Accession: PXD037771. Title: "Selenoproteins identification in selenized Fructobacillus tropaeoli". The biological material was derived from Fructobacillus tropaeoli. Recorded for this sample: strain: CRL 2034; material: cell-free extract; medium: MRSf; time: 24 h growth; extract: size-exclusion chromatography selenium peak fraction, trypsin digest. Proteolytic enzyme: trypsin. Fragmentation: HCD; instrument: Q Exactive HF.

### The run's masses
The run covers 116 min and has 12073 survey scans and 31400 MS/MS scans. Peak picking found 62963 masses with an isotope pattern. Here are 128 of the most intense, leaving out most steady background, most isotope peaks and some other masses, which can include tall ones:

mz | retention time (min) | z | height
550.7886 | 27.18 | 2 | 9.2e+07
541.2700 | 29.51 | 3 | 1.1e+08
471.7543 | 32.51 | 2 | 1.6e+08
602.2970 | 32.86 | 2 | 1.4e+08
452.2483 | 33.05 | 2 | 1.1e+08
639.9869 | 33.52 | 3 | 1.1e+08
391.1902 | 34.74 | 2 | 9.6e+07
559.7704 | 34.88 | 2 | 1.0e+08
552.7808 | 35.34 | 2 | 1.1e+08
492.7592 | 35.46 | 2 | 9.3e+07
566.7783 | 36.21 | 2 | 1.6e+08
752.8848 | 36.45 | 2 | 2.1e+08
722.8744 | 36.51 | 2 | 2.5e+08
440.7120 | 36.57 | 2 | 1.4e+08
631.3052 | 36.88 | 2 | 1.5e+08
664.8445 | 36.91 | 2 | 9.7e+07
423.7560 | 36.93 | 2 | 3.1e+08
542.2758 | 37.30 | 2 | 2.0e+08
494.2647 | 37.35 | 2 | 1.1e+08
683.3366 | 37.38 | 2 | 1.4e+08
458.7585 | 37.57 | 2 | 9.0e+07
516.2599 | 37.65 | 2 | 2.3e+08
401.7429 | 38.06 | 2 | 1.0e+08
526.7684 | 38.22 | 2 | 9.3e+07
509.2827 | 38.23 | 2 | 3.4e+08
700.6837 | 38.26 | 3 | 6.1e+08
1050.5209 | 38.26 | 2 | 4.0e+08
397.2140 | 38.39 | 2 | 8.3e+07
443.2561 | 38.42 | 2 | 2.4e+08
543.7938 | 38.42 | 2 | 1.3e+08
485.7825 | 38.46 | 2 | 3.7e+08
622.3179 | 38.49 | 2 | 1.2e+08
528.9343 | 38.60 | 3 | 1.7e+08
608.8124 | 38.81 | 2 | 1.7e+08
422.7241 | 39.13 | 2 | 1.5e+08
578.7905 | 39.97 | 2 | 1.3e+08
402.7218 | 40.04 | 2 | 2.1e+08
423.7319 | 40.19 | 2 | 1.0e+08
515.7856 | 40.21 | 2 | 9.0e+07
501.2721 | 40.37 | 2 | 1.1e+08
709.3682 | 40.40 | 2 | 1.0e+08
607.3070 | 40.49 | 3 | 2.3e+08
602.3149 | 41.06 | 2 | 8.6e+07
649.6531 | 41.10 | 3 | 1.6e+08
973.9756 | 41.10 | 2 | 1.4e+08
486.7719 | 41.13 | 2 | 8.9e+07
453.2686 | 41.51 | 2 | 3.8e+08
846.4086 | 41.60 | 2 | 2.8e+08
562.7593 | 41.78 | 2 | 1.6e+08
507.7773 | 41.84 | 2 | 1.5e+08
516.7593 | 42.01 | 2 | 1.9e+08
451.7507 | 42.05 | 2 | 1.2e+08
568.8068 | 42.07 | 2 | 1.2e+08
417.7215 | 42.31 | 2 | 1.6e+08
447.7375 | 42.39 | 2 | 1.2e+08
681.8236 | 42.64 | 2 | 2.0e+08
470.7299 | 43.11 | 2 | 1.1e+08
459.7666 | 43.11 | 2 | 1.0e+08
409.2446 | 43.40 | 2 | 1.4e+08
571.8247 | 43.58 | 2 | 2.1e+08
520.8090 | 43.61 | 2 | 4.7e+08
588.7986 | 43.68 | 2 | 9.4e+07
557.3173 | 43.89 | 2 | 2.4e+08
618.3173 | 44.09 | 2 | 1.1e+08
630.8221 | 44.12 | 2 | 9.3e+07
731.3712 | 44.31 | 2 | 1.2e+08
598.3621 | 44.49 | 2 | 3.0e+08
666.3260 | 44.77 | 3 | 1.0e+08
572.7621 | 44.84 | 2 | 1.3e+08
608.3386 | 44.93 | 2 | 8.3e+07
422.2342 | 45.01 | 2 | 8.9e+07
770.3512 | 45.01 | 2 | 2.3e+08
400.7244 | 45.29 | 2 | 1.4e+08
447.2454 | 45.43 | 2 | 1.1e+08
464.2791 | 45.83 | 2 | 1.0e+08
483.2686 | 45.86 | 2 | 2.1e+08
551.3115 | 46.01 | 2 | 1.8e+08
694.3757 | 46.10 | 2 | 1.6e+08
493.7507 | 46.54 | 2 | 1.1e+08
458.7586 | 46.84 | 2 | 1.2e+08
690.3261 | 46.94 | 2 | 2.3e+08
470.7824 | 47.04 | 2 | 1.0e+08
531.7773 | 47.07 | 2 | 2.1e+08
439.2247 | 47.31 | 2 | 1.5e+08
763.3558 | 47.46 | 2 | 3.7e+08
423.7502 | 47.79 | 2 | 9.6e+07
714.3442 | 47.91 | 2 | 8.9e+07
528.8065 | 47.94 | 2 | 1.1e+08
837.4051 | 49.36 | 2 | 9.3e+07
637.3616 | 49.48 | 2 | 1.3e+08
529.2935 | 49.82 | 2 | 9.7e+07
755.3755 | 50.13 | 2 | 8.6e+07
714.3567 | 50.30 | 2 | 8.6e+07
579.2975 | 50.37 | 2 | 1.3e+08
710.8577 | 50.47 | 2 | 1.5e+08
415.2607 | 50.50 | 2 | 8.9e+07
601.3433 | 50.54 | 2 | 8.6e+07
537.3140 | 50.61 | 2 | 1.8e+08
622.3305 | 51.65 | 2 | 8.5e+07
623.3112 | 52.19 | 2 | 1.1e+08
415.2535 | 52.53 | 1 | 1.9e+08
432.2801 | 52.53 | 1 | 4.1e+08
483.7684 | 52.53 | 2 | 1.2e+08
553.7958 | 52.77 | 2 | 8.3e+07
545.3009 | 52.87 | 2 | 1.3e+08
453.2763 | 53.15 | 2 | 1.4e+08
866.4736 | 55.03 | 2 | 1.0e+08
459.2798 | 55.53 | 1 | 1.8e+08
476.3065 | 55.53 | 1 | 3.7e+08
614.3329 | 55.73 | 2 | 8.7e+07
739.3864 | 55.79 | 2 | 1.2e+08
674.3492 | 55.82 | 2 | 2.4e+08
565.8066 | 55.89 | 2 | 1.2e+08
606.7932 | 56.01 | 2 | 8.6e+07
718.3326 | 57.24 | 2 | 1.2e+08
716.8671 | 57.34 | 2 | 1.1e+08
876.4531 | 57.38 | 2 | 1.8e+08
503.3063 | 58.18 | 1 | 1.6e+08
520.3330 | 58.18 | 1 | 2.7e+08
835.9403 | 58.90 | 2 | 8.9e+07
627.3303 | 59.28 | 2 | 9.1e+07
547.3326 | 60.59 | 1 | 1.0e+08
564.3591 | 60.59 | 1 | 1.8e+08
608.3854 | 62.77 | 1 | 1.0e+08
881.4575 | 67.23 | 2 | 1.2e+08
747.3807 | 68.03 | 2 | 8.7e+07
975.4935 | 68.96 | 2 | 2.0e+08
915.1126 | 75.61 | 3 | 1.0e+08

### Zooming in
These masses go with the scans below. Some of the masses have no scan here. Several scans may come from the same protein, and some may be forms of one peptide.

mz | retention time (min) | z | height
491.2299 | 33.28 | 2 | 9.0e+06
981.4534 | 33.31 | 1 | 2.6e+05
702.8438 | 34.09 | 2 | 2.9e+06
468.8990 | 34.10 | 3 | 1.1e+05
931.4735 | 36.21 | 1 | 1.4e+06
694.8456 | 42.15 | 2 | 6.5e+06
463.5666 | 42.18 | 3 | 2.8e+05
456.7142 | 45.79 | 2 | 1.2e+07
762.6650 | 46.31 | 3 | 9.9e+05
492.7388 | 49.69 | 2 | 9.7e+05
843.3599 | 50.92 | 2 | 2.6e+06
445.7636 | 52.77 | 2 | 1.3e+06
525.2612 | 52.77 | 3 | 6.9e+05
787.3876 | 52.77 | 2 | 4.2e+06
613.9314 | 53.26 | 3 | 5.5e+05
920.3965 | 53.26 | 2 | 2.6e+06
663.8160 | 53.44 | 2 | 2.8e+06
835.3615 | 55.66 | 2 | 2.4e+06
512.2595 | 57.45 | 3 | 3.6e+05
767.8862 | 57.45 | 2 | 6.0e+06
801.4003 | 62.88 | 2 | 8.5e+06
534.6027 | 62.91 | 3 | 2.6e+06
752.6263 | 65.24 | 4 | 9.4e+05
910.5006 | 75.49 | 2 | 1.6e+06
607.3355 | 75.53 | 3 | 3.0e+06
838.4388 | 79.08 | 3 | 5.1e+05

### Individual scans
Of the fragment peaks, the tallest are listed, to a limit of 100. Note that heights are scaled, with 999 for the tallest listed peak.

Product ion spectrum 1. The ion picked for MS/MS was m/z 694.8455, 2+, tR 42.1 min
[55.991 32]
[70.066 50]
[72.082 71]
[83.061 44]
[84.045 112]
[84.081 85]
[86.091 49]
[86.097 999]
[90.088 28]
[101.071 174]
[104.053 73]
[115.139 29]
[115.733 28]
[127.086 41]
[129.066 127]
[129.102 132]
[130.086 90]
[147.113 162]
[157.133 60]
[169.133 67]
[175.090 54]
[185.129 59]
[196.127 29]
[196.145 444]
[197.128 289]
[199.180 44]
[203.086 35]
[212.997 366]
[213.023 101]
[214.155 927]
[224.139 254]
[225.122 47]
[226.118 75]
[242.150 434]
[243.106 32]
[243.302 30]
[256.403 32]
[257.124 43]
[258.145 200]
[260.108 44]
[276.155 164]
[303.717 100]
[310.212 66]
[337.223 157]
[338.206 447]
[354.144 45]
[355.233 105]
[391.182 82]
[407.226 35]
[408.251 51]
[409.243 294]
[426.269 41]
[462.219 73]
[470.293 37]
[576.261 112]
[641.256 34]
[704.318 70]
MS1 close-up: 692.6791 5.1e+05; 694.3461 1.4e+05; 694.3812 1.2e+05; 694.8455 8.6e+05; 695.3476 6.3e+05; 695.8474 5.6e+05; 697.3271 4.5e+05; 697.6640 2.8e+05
Ion assignments: {"84.045": "Imm-E-18", "84.081": "Imm-K-17", "86.097": "Imm-L/I", "101.071": "a(1)", "104.053": "Imm-M", "129.102": "y(1)-18", "130.086": "y(1)-17", "147.113": "y(1)", "157.133": "int. LA-28", "175.090": "int. AM-28", "185.129": "int. LA", "203.086": "int. AM", "214.155": "a(2)", "224.139": "b(2)-18", "225.122": "b(2)-17", "242.150": "b(2)", "243.106": "int. QN", "257.124": "int. QQ", "258.145": "y(2)-18", "260.108": "int. MQ", "276.155": "y(2)", "337.223": "b(3)-18", "338.206": "b(3)-17", "355.233": "b(3)", "391.182": "y(3)", "409.243": "b(4)-17", "426.269": "b(4)", "462.219": "y(4)", "576.261": "y(5)", "704.318": "y(6)"}
Candidate sequences: {"QILAMQQNADEK": 0.99}
Source protein: Valine--tRNA ligase (valS, A0A3F3GZL7)

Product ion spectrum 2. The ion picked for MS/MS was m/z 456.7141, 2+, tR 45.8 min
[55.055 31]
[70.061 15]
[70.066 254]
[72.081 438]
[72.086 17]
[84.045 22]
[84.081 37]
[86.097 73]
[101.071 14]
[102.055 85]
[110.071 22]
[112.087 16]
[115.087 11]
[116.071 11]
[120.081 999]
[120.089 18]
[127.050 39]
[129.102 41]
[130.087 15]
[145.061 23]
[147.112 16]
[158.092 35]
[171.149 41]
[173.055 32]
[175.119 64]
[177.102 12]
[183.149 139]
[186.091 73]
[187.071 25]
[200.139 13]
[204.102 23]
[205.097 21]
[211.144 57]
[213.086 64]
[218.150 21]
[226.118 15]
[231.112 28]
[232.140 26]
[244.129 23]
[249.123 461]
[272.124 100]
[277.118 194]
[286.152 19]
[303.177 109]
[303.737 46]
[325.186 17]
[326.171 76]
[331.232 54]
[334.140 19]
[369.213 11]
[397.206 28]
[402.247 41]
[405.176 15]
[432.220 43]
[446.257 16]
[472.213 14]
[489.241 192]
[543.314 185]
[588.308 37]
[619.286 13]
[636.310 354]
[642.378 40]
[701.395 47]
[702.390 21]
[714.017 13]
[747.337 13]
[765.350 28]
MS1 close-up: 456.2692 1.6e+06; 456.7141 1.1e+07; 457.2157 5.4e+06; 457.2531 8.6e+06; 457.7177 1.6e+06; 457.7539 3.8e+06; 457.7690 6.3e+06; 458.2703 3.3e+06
Ion assignments: {"84.045": "Imm-E-18", "102.055": "Imm-E", "112.087": "Imm-R-17", "120.081": "Imm-F", "158.092": "y(1)-17", "175.119": "y(1)", "177.102": "int. FG-28", "187.071": "int. GE", "205.097": "int. FG", "232.140": "y(2)", "249.123": "a(2)", "277.118": "b(2)", "286.152": "y(3)-17", "303.177": "y(3)", "334.140": "int. EFG", "405.176": "int. FGEA", "432.220": "y(4)", "472.213": "y(5)-17", "489.241": "y(5)", "619.286": "y(6)-17", "636.310": "y(6)", "747.337": "y(7)-18", "765.350": "y(7)"}
Candidate sequences: {"FEFGEAGR": 0.99}
Source protein: Valine--tRNA ligase (valS, A0A3F3GZL7)

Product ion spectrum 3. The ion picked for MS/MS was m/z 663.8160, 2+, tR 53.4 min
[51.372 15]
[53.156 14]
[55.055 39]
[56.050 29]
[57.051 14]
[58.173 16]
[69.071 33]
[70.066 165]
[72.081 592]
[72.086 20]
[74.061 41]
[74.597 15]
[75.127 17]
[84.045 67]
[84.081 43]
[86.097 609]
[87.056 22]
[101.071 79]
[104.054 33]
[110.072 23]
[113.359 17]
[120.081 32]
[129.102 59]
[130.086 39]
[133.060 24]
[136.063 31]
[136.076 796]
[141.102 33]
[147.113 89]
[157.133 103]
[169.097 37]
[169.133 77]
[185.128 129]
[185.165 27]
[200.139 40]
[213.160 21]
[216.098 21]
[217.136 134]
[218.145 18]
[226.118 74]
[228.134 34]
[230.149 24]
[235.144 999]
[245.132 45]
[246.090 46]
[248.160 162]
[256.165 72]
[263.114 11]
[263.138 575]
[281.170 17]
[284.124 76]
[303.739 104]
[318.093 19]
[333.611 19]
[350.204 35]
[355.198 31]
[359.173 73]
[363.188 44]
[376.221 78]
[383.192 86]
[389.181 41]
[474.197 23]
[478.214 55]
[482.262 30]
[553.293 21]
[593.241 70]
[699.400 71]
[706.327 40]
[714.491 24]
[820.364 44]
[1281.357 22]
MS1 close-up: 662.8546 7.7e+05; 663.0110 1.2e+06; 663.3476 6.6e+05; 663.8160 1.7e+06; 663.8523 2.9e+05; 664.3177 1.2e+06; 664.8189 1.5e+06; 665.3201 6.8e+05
Ion assignments: {"72.081": "Imm-V", "74.061": "Imm-T", "84.081": "Imm-K-17", "86.097": "Imm-L/I", "87.056": "Imm-N", "104.054": "Imm-M", "129.102": "y(1)-18", "130.086": "y(1)-17", "136.076": "Imm-Y", "147.113": "y(1)", "185.165": "int. VI-28", "200.139": "int. NL-28", "213.160": "int. VI", "228.134": "int. NL", "230.149": "y(2)-18", "235.144": "a(2)", "245.132": "b(2)-18", "246.090": "int. MN", "248.160": "y(2)", "263.138": "b(2)", "359.173": "int. IMN", "363.188": "y(3)", "376.221": "b(3)", "478.214": "y(4)", "593.241": "y(5)", "706.327": "y(6)", "820.364": "y(7)"}
Candidate sequences: {"YVIMNLDDDTK": 0.99}
Source protein: Valine--tRNA ligase (valS, A0A3F3GZL7)

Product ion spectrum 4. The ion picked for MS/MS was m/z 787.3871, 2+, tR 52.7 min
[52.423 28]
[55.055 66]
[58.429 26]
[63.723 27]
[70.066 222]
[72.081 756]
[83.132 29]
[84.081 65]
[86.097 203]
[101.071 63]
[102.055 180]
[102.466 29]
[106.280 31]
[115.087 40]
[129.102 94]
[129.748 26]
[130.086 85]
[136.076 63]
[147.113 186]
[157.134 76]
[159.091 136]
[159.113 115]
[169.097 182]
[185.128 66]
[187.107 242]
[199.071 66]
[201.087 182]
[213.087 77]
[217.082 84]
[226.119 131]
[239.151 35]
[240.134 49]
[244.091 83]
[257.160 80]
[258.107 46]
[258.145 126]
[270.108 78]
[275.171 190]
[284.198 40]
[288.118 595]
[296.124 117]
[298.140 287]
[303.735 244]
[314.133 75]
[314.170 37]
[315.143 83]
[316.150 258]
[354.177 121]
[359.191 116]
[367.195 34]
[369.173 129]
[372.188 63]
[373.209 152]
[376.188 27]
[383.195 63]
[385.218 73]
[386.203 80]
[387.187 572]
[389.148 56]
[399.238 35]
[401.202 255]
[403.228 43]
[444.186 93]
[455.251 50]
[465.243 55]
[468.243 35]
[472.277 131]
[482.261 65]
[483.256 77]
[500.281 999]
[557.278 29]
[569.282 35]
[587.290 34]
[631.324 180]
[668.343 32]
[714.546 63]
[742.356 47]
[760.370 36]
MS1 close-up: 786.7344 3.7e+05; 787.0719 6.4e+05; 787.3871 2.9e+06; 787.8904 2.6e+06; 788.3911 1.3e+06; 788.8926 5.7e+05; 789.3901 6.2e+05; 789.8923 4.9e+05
Ion assignments: {"70.066": "Imm-P", "72.081": "Imm-V", "84.081": "Imm-K-17", "86.097": "Imm-L/I", "101.071": "Imm-Q", "102.055": "Imm-E", "129.102": "y(1)-18", "130.086": "y(1)-17", "147.113": "y(1)", "157.134": "int. AI-28", "159.091": "Imm-W", "159.113": "a(2)", "169.097": "b(2)-18", "185.128": "int. AI", "187.107": "b(2)", "199.071": "int. SE-18", "201.087": "int. EA", "217.082": "int. SE", "226.119": "int. PQ", "257.160": "y(2)-18", "258.107": "int. QE", "258.145": "y(2)-17", "270.108": "int. SEA-18", "275.171": "y(2)", "288.118": "int. SEA", "298.140": "b(3)-18", "314.170": "int. EAI", "315.143": "int. WQ", "316.150": "b(3)", "354.177": "int. PQQ", "359.191": "a(4)", "369.173": "b(4)-18", "385.218": "y(3)-18", "386.203": "y(3)-17", "387.187": "b(4)", "389.148": "int. QEM", "401.202": "int. SEAI", "403.228": "y(3)", "444.186": "int. WQE", "482.261": "b(5)-18", "483.256": "y(4)-17", "631.324": "y(5)", "668.343": "b(6)-18", "742.356": "y(6)-18", "760.370": "y(6)"}
Candidate sequences: {"VSEAIWQEMPQQK": 0.99}
Source protein: Valine--tRNA ligase (valS, A0A3F3GZL7)

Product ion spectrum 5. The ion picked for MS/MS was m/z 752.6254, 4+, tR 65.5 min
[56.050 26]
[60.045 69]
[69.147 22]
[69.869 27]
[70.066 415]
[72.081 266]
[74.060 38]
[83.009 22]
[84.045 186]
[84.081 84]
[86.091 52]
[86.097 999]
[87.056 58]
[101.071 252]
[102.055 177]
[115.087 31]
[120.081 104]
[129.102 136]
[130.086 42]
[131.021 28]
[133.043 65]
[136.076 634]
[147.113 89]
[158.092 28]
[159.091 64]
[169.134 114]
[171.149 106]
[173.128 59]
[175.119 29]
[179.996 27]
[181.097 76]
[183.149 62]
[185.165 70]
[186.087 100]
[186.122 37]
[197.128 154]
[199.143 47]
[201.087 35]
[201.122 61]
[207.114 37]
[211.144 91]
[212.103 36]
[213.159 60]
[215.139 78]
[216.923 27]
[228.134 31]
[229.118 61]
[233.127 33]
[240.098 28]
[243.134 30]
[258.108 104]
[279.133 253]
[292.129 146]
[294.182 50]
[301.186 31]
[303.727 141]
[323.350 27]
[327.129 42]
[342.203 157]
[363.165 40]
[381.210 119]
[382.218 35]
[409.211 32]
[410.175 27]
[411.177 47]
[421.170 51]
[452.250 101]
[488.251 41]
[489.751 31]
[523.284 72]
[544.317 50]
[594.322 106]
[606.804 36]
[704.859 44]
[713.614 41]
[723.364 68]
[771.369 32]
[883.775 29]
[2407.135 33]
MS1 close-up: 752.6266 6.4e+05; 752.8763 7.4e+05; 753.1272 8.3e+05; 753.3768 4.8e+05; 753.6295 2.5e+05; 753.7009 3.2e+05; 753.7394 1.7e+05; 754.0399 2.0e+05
Ion assignments: {"60.045": "Imm-S", "70.066": "Imm-P", "72.081": "Imm-V", "74.060": "y(1)(2+)", "84.045": "Imm-E-18", "84.081": "Imm-K-17", "86.097": "Imm-L/I", "87.056": "Imm-N", "101.071": "Imm-Q", "102.055": "Imm-E", "120.081": "Imm-F", "129.102": "y(1)-18", "130.086": "y(1)-17", "136.076": "Imm-Y", "147.113": "y(1)", "158.092": "int. AN-28", "169.134": "int. PV-28", "173.128": "int. SL-28", "186.087": "int. AN", "186.122": "b(2)", "197.128": "int. PV", "201.087": "int. AE", "201.122": "int. SL", "240.098": "int. QE-18", "258.108": "int. QE", "292.129": "int. YQ", "294.182": "y(2)", "363.165": "int. QAY", "381.210": "y(3)", "421.170": "int. YQE", "452.250": "y(4)", "488.251": "int. PVYQ", "489.751": "b(9)(2+)", "523.284": "y(5)", "594.322": "y(6)", "606.804": "b(11)(2+)", "704.859": "b(13)(2+)", "723.364": "y(7)"}
Candidate sequences: {"GKDEHLGIQAYPVYQESLANAEAAASFK": 0.90}
Source protein: Valine--tRNA ligase (valS, A0A3F3GZL7)

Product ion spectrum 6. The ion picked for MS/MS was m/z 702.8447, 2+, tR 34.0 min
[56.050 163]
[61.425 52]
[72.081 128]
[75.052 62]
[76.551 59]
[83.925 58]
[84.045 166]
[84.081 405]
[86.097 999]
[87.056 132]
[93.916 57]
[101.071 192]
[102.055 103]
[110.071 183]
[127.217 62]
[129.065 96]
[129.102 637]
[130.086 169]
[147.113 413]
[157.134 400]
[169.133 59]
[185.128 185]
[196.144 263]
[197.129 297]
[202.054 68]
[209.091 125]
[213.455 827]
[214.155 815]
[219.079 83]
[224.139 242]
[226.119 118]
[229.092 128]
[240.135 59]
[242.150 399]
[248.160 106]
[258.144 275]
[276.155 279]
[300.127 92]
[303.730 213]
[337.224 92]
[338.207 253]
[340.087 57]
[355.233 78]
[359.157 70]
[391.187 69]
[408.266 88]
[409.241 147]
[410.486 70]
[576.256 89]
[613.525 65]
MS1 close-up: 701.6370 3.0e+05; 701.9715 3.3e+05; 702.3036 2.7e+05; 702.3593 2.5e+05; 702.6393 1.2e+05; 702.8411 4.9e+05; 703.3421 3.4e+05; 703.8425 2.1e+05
Compared with scan 1, the neutral mass is about 16.00 Da heavier. Shared peaks include that scan's b(2), b(3), y(1), y(2) and y(5).
Ion assignments: {"84.045": "Imm-E-18", "84.081": "Imm-K-17", "86.097": "Imm-L/I", "87.056": "Imm-N", "101.071": "a(1)", "102.055": "Imm-E", "129.102": "y(1)-18", "130.086": "y(1)-17", "147.113": "y(1)", "157.134": "int. LA-28", "185.128": "int. LA", "214.155": "a(2)", "219.079": "int. AM(ox)", "224.139": "b(2)-18", "242.150": "b(2)", "258.144": "y(2)-18", "276.155": "y(2)", "337.224": "b(3)-18", "338.207": "b(3)-17", "355.233": "b(3)", "409.241": "b(4)-17", "576.256": "y(5)"}
Candidate sequences: {"QILAM(ox)QQNADEK": 0.99}
Source protein: Valine--tRNA ligase (valS, A0A3F3GZL7)

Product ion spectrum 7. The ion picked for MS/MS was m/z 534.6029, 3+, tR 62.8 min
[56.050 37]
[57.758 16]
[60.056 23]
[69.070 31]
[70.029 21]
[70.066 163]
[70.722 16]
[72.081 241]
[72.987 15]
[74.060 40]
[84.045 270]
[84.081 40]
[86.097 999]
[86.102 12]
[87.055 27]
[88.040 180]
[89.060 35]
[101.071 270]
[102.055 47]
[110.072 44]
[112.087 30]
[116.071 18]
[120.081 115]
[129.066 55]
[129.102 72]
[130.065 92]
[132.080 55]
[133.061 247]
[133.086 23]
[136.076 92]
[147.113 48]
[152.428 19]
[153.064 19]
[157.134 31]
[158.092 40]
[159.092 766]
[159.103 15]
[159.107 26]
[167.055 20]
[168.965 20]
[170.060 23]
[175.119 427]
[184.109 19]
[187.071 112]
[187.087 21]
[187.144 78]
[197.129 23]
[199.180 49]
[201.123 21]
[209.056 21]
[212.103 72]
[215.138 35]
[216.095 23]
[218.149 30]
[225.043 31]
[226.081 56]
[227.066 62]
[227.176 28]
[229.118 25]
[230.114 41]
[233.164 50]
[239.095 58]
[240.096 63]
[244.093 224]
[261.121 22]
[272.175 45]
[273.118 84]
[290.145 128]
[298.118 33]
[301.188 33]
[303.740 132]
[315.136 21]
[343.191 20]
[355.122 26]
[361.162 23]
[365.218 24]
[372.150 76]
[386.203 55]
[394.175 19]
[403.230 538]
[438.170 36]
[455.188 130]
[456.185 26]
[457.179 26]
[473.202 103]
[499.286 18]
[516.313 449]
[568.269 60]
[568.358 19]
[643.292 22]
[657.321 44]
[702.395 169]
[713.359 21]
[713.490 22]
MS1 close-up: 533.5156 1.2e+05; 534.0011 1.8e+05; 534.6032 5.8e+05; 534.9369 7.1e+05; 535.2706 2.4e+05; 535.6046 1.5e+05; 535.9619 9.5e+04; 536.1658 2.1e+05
Ion assignments: {"74.060": "Imm-T", "84.045": "Imm-Q-17", "86.097": "Imm-L/I", "88.040": "a(1)", "101.071": "Imm-Q", "112.087": "Imm-R-17", "158.092": "y(1)-17", "159.092": "Imm-W", "175.119": "y(1)", "187.071": "int. AD", "187.144": "int. TL-28", "197.129": "int. TL-18", "199.180": "int. IL-28", "201.123": "int. LD-28", "212.103": "int. QT-18", "215.138": "int. TL", "216.095": "a(2)", "226.081": "b(2)-18", "227.066": "b(2)-17", "227.176": "int. IL", "229.118": "int. LD", "230.114": "int. QT", "244.093": "b(2)", "273.118": "y(2)-17", "290.145": "y(2)", "343.191": "y(5)-17(2+)", "355.122": "b(3)-17", "372.150": "b(3)", "386.203": "y(3)-17", "403.230": "y(3)", "455.188": "b(4)-18", "473.202": "b(4)", "499.286": "y(4)-17", "516.313": "y(4)", "568.269": "b(5)-18", "657.321": "b(6)", "702.395": "y(5)"}
Candidate sequences: {"DQQTLADQWILDR": 0.99}
Source protein: Valine--tRNA ligase (valS, A0A3F3GZL7)

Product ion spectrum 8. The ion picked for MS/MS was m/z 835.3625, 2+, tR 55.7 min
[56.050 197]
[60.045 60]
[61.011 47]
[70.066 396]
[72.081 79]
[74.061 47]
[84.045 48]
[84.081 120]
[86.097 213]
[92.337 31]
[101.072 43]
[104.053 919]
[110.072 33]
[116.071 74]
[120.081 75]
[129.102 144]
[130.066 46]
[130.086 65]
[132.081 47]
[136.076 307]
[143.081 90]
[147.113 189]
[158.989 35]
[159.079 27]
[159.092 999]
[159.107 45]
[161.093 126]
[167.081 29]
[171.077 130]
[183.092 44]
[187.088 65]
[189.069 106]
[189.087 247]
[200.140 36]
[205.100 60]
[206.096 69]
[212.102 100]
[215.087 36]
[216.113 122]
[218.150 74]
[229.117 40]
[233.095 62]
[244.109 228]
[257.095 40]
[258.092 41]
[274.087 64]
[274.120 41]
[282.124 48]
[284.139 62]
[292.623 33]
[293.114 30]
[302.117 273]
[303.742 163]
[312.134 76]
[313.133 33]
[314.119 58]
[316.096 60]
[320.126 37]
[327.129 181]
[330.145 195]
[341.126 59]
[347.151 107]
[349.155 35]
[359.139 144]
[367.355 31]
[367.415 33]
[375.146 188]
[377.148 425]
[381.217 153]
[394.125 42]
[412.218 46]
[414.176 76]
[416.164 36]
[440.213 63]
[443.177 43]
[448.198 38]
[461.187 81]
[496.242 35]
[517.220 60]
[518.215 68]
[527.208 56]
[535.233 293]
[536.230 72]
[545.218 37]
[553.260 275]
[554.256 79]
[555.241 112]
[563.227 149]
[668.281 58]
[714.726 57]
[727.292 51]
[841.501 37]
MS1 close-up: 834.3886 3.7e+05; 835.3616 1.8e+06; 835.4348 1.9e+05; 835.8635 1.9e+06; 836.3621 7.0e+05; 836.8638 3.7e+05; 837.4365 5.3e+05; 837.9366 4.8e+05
Ion assignments: {"60.045": "a(1)", "70.066": "Imm-P", "74.061": "Imm-T", "84.081": "Imm-K-17", "86.097": "Imm-L/I", "104.053": "Imm-M", "129.102": "y(1)-18", "130.086": "y(1)-17", "136.076": "Imm-Y", "147.113": "y(1)", "159.092": "Imm-W", "161.093": "a(2)", "171.077": "b(2)-18", "189.069": "int. MG", "189.087": "b(2)", "200.140": "y(2)-18", "205.100": "int. TM-28", "212.102": "int. PN", "215.087": "int. TM-18", "216.113": "int. GW-28", "218.150": "y(2)", "229.117": "int. DL", "233.095": "int. TM", "244.109": "int. GW", "284.139": "int. WP", "302.117": "b(3)-18", "320.126": "b(3)", "327.129": "int. PND", "349.155": "a(4)", "359.139": "b(4)-18", "375.146": "int. MGW", "377.148": "b(4)", "381.217": "y(3)", "440.213": "int. PNDL", "496.242": "y(4)", "535.233": "a(5)", "536.230": "y(5)-17", "545.218": "b(5)-18", "553.260": "y(5)", "554.256": "y(10)(2+)", "555.241": "int. PNDLD", "563.227": "b(5)", "668.281": "y(6)"}
Candidate sequences: {"STMGWPNDLDGDYAK": 0.99}
Source protein: Valine--tRNA ligase (valS, A0A3F3GZL7)

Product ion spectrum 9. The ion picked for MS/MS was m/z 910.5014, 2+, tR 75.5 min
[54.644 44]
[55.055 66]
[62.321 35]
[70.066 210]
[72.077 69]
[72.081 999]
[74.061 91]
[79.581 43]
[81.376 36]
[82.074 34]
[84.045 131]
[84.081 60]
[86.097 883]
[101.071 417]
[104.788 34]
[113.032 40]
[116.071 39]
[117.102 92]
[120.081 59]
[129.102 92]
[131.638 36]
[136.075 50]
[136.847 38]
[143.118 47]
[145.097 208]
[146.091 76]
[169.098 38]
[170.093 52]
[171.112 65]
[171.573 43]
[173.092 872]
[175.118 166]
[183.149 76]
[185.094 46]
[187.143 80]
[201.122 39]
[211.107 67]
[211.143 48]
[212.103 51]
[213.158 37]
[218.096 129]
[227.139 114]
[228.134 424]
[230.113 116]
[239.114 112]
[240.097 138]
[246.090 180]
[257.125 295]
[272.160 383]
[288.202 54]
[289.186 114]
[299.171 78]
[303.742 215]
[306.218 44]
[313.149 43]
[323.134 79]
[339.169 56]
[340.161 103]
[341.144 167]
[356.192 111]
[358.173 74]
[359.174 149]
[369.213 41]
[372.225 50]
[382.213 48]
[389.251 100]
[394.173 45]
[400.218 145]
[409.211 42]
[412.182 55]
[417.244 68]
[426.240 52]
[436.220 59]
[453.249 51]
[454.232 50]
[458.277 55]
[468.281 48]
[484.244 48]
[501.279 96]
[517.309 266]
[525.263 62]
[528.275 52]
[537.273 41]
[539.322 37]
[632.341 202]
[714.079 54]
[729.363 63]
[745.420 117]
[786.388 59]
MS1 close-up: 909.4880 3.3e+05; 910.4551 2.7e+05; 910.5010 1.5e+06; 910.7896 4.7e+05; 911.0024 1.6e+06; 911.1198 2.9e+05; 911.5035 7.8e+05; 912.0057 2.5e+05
Ion assignments: {"72.081": "Imm-V", "74.061": "a(1)", "84.045": "Imm-Q-17", "86.097": "Imm-L/I", "101.071": "Imm-Q", "136.075": "Imm-Y", "143.118": "int. AV-28", "145.097": "a(2)", "171.112": "int. AV", "173.092": "b(2)", "175.118": "y(1)", "212.103": "int. QT-18", "213.158": "int. VL", "228.134": "int. VQ", "230.113": "int. QT", "257.125": "int. QQ", "272.160": "b(3)", "288.202": "y(2)", "299.171": "int. AVQ", "340.161": "int. QQT-18", "356.192": "int. VQQ", "358.173": "int. QQT", "372.225": "y(3)-17", "382.213": "b(4)-18", "389.251": "y(3)", "400.218": "b(4)", "517.309": "y(4)", "528.275": "b(5)", "632.341": "y(5)", "745.420": "y(6)"}
Candidate sequences: {"TAVQQTLAYVLDQTLR": 0.99}
Source protein: Valine--tRNA ligase (valS, A0A3F3GZL7)

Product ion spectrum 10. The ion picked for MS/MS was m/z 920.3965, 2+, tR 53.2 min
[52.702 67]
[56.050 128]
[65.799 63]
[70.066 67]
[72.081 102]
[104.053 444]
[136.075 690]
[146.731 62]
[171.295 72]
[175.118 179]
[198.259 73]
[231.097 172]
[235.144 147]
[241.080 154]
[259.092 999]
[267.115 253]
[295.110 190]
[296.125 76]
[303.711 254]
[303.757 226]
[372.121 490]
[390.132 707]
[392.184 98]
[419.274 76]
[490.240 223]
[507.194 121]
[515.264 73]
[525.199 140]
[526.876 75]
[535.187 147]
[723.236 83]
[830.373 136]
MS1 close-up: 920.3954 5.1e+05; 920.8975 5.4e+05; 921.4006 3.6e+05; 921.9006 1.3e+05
Ion assignments: {"70.066": "Imm-P", "72.081": "Imm-V", "104.053": "Imm-M", "136.075": "Imm-Y", "175.118": "y(1)", "231.097": "a(2)", "241.080": "b(2)-18", "259.092": "b(2)", "267.115": "int. MY-28", "295.110": "int. MY", "372.121": "b(3)-18", "390.132": "b(3)", "490.240": "y(3)", "535.187": "b(4)-18", "830.373": "y(7)"}
Candidate sequences: {"EEMYVGTEAPGADWER": 0.90}
Source protein: Valine--tRNA ligase (valS, A0A3F3GZL7)

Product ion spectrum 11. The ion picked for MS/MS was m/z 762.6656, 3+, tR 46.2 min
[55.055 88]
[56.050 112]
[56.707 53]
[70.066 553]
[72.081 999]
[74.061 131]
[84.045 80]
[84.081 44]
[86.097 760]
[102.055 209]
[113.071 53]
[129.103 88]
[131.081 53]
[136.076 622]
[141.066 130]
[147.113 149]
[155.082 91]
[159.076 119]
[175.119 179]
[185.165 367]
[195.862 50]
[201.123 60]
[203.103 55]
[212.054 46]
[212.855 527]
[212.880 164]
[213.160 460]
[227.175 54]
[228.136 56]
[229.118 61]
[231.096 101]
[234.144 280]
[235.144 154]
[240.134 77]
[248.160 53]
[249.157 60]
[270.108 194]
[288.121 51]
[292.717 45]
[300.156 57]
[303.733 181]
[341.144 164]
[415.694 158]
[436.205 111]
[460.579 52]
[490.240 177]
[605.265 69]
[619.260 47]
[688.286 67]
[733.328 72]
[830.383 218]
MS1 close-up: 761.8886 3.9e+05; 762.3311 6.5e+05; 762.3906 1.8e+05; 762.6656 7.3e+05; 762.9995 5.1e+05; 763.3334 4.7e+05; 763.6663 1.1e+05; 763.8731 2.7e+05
Ion assignments: {"70.066": "Imm-P", "72.081": "Imm-V", "74.061": "Imm-T", "84.045": "Imm-E-18", "102.055": "Imm-E", "131.081": "a(2)", "136.076": "Imm-Y", "141.066": "b(2)-18", "159.076": "b(2)", "175.119": "y(1)", "270.108": "int. GTE-18", "288.121": "int. GTE", "341.144": "int. PGAD", "415.694": "y(7)(2+)", "490.240": "y(3)", "605.265": "y(4)", "619.260": "b(11)-18(2+)", "688.286": "b(6)", "733.328": "y(6)", "830.383": "y(7)"}
Candidate sequences: {"GTDREEM(ox)YVGTEAPGADWER at M+1": 0.90}
Source protein: Valine--tRNA ligase (valS, A0A3F3GZL7)

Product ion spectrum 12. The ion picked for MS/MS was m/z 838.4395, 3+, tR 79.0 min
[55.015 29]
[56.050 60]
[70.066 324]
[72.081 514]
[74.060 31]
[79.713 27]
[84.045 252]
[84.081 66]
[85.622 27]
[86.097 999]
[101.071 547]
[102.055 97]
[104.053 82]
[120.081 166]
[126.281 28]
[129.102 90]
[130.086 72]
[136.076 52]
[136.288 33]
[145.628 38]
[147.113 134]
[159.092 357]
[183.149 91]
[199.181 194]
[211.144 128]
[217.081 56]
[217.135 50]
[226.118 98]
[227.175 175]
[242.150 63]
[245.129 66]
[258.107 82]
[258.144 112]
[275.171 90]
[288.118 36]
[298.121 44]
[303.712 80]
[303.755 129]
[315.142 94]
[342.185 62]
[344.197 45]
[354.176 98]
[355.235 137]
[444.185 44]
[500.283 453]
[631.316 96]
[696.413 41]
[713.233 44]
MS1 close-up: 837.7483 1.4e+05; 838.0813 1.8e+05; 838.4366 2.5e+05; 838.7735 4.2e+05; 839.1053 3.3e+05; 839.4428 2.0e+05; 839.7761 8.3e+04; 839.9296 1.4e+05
Against scan 4, this peptide measures about 939.54 Da heavier. Shared peaks include scan 4's y(1), y(2) and y(5).
Ion assignments: {"70.066": "Imm-P", "72.081": "Imm-V", "74.060": "y(1)(2+)", "84.045": "Imm-E-18", "84.081": "Imm-K-17", "86.097": "Imm-L/I", "101.071": "Imm-Q", "102.055": "Imm-E", "104.053": "Imm-M", "120.081": "Imm-F", "129.102": "y(1)-18", "130.086": "y(1)-17", "147.113": "y(1)", "159.092": "Imm-W", "183.149": "int. PI-28", "199.181": "a(2)", "211.144": "int. PI", "217.081": "int. SE", "217.135": "int. PF-28", "226.118": "int. QP", "227.175": "b(2)", "242.150": "int. LQ", "245.129": "int. PF", "258.107": "int. QE", "258.144": "y(2)-17", "275.171": "y(2)", "288.118": "int. SEA", "315.142": "int. WQ", "342.185": "int. PIM", "344.197": "int. PFV", "354.176": "int. PQQ", "355.235": "b(3)", "444.185": "int. WQE", "500.283": "y(4)", "631.316": "y(5)", "696.413": "b(6)"}
Candidate sequences: {"LLQPIMPFVSEAIWQEMPQQK": 0.90}
Source protein: Valine--tRNA ligase (valS, A0A3F3GZL7)

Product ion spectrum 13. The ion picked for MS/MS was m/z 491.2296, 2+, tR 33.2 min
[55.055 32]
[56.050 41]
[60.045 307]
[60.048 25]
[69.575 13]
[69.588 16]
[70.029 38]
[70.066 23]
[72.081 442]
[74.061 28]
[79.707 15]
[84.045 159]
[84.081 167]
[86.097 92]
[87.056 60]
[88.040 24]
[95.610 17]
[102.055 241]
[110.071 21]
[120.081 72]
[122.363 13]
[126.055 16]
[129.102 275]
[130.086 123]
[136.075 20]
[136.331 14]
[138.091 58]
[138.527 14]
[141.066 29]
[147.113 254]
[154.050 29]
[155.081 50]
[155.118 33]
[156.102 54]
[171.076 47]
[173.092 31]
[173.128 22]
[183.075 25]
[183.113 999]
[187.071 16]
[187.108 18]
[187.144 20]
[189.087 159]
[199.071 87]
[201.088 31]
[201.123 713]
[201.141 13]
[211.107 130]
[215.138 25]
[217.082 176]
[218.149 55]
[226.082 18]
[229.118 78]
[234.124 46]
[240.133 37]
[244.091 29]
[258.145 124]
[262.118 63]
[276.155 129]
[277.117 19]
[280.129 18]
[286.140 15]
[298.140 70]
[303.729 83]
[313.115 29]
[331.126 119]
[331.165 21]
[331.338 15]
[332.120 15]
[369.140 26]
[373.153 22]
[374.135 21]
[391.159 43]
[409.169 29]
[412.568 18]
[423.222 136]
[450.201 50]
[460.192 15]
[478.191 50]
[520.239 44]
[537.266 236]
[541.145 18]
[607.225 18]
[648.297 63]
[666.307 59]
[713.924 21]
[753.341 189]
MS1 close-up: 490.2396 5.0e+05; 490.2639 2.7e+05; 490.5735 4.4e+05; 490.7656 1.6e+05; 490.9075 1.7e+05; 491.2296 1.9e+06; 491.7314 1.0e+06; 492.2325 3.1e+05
Ion assignments: {"60.045": "Imm-S", "72.081": "Imm-V", "84.045": "Imm-E-18", "84.081": "Imm-K-17", "87.056": "Imm-N", "102.055": "a(1)", "120.081": "Imm-F", "129.102": "y(1)-18", "130.086": "y(1)-17", "147.113": "y(1)", "187.108": "int. VS", "189.087": "int. SE-28", "199.071": "int. SE-18", "201.123": "a(2)", "211.107": "b(2)-18", "217.082": "int. SE", "226.082": "int. EN-18", "229.118": "b(2)", "234.124": "int. NF-28", "244.091": "int. EN", "258.145": "y(2)-18", "262.118": "int. NF", "276.155": "y(2)", "277.117": "int. FE", "298.140": "b(3)-18", "313.115": "int. SEN-18", "331.126": "int. SEN", "391.159": "int. ENF", "423.222": "y(3)", "478.191": "int. SENF", "520.239": "y(4)-17", "537.266": "y(4)", "648.297": "y(5)-18", "666.307": "y(5)", "753.341": "y(6)"}
Candidate sequences: {"EVSENFEK": 0.99}
Source protein: Valine--tRNA ligase (valS, A0A3F3GZL7)

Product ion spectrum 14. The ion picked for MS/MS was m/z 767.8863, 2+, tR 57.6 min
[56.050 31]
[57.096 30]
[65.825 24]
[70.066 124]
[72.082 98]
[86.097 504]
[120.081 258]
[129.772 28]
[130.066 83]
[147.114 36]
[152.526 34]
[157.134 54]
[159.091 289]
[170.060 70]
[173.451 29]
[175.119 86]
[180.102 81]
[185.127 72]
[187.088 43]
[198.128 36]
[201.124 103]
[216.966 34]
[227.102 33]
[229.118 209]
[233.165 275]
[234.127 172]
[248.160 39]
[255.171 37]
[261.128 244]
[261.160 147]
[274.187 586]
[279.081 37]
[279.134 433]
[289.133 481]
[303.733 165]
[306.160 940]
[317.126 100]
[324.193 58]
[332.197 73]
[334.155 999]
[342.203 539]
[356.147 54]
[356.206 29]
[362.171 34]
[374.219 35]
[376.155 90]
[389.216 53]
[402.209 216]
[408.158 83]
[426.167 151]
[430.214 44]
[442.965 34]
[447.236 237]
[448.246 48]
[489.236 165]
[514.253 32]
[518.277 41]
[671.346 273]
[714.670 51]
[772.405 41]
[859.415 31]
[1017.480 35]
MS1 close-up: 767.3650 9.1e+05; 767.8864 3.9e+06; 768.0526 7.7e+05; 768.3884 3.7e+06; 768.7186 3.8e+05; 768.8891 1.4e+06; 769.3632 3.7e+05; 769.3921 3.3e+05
Ion assignments: {"70.066": "Imm-P", "72.082": "Imm-V", "86.097": "Imm-L/I", "120.081": "Imm-F", "157.134": "int. LA-28", "159.091": "Imm-W", "175.119": "y(1)", "185.127": "int. LA", "233.165": "int. FL-28", "261.160": "int. FL", "274.187": "y(2)", "306.160": "a(2)", "332.197": "int. FLA", "334.155": "b(2)", "389.216": "y(3)", "430.214": "y(8)(2+)", "447.236": "b(3)", "518.277": "b(4)", "671.346": "y(6)", "772.405": "y(7)", "859.415": "y(8)", "1017.480": "y(10)"}
Candidate sequences: {"WFLATGSTPGQDVR": 0.99}
Source protein: Valine--tRNA ligase (valS, A0A3F3GZL7)

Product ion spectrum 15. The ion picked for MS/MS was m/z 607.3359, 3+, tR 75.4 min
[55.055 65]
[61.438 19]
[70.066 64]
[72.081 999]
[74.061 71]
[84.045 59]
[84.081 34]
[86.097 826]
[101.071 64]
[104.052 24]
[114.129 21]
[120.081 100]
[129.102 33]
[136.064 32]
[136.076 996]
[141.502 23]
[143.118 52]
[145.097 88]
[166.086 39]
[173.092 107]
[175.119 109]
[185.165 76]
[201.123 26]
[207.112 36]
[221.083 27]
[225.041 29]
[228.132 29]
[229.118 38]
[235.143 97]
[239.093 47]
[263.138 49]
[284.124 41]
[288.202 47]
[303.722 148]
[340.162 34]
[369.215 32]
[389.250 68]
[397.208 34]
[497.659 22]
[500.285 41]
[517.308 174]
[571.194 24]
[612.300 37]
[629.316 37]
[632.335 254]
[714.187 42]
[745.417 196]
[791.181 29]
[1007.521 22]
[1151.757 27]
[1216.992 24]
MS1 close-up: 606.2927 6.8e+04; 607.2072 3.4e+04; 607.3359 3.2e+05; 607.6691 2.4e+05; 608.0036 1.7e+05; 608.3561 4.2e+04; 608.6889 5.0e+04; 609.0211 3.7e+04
The same neutral mass as scan 9, at another charge and at about the same time. Recurring here: that scan's b(2), y(1), y(2), y(3), y(4), y(5) and y(6).
Ion assignments: {"72.081": "Imm-V", "74.061": "a(1)", "84.045": "Imm-Q-17", "86.097": "Imm-L/I", "101.071": "Imm-Q", "136.076": "Imm-Y", "145.097": "a(2)", "173.092": "b(2)", "175.119": "y(1)", "201.123": "int. LD-28", "228.132": "int. VQ", "229.118": "int. LD", "235.143": "int. YV-28", "263.138": "int. YV", "288.202": "y(2)", "389.250": "y(3)", "500.285": "y(4)-17", "517.308": "y(4)", "612.300": "b(6)-17", "629.316": "b(6)", "632.335": "y(5)", "745.417": "y(6)"}
Candidate sequences: {"TAVQQTLAYVLDQTLR": 0.99}
Source protein: Valine--tRNA ligase (valS, A0A3F3GZL7)

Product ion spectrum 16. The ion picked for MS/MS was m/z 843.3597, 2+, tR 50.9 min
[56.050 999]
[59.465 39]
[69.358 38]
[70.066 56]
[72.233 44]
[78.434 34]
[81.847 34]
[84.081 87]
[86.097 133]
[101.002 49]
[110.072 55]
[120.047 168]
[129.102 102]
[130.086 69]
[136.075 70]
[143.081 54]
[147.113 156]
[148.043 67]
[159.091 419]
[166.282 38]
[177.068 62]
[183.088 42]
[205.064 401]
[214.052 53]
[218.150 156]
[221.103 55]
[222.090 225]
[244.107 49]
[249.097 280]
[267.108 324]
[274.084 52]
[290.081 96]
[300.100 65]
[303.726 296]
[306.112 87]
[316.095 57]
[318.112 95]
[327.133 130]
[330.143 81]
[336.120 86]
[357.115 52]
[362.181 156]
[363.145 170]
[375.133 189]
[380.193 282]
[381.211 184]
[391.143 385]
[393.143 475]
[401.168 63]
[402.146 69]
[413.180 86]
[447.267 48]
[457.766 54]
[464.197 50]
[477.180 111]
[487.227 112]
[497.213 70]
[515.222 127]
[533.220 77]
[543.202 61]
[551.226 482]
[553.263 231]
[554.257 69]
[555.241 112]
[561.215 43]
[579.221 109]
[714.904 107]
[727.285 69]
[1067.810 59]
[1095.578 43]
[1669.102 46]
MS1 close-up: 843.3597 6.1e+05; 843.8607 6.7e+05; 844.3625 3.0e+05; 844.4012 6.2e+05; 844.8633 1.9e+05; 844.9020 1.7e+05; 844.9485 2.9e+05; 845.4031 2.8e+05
Relative to scan 8, the neutral mass is about 15.99 Da heavier. The peaks in common include scan 8's y(1), y(2), y(3), y(5) and y(10)(2+). Shifted by that mass: that scan's b(3) to 336.120, b(4) to 393.143, b(5) to 579.221.
Ion assignments: {"70.066": "Imm-P", "84.081": "Imm-K-17", "86.097": "Imm-L/I", "129.102": "y(1)-18", "130.086": "y(1)-17", "136.075": "Imm-Y", "147.113": "y(1)", "159.091": "Imm-W", "218.150": "y(2)", "306.112": "int. TM(ox)G", "318.112": "b(3)-18", "336.120": "b(3)", "375.133": "b(4)-18", "381.211": "y(3)", "391.143": "int. M(ox)GW", "393.143": "b(4)", "401.168": "int. DLDG", "497.213": "y(9)-17(2+)", "515.222": "b(5)-64", "551.226": "a(5)", "553.263": "y(5)", "554.257": "y(10)(2+)", "555.241": "int. PNDLD", "561.215": "b(5)-18", "579.221": "b(5)"}
Candidate sequences: {"STM(ox)GWPNDLDGDYAK": 0.99}
Source protein: Valine--tRNA ligase (valS, A0A3F3GZL7)

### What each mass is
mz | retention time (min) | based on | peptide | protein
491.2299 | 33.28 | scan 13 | EVSENFEK | valS
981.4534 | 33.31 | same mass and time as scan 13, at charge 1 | EVSENFEK | valS
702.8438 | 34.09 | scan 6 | QILAM(ox)QQNADEK | valS
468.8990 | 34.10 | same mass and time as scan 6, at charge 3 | QILAM(ox)QQNADEK | valS
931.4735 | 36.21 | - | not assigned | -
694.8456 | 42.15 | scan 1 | QILAMQQNADEK | valS
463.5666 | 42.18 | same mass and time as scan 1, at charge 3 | QILAMQQNADEK | valS
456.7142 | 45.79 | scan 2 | FEFGEAGR | valS
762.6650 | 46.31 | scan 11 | GTDREEM(ox)YVGTEAPGADWER at M+1 | valS
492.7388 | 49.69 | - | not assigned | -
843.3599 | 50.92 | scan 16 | STM(ox)GWPNDLDGDYAK | valS
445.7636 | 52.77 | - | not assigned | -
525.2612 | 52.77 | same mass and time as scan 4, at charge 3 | VSEAIWQEMPQQK | valS
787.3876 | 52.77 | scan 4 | VSEAIWQEMPQQK | valS
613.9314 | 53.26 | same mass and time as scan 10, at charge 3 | EEMYVGTEAPGADWER | valS
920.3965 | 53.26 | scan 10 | EEMYVGTEAPGADWER | valS
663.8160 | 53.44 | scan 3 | YVIMNLDDDTK | valS
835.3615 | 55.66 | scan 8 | STMGWPNDLDGDYAK | valS
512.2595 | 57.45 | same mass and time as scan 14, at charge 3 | WFLATGSTPGQDVR | valS
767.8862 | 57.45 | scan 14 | WFLATGSTPGQDVR | valS
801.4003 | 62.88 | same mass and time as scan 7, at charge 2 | DQQTLADQWILDR | valS
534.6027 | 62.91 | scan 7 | DQQTLADQWILDR | valS
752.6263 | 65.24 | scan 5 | GKDEHLGIQAYPVYQESLANAEAAASFK | valS
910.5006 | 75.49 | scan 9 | TAVQQTLAYVLDQTLR | valS
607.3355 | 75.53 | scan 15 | TAVQQTLAYVLDQTLR | valS
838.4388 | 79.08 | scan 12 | LLQPIMPFVSEAIWQEMPQQK | valS

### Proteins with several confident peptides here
- Scans 1, 2, 3, 4, 5, 6, 7, 8, 9, 10, 11, 12, 13, 14, 15 and 16: 13 peptides of Valine--tRNA ligase (valS, A0A3F3GZL7). These scans cover residues 382-393, 435-454, 471-485, 560-573, 595-605, 612-624, 631-646 and 675-739 of its 893 residues.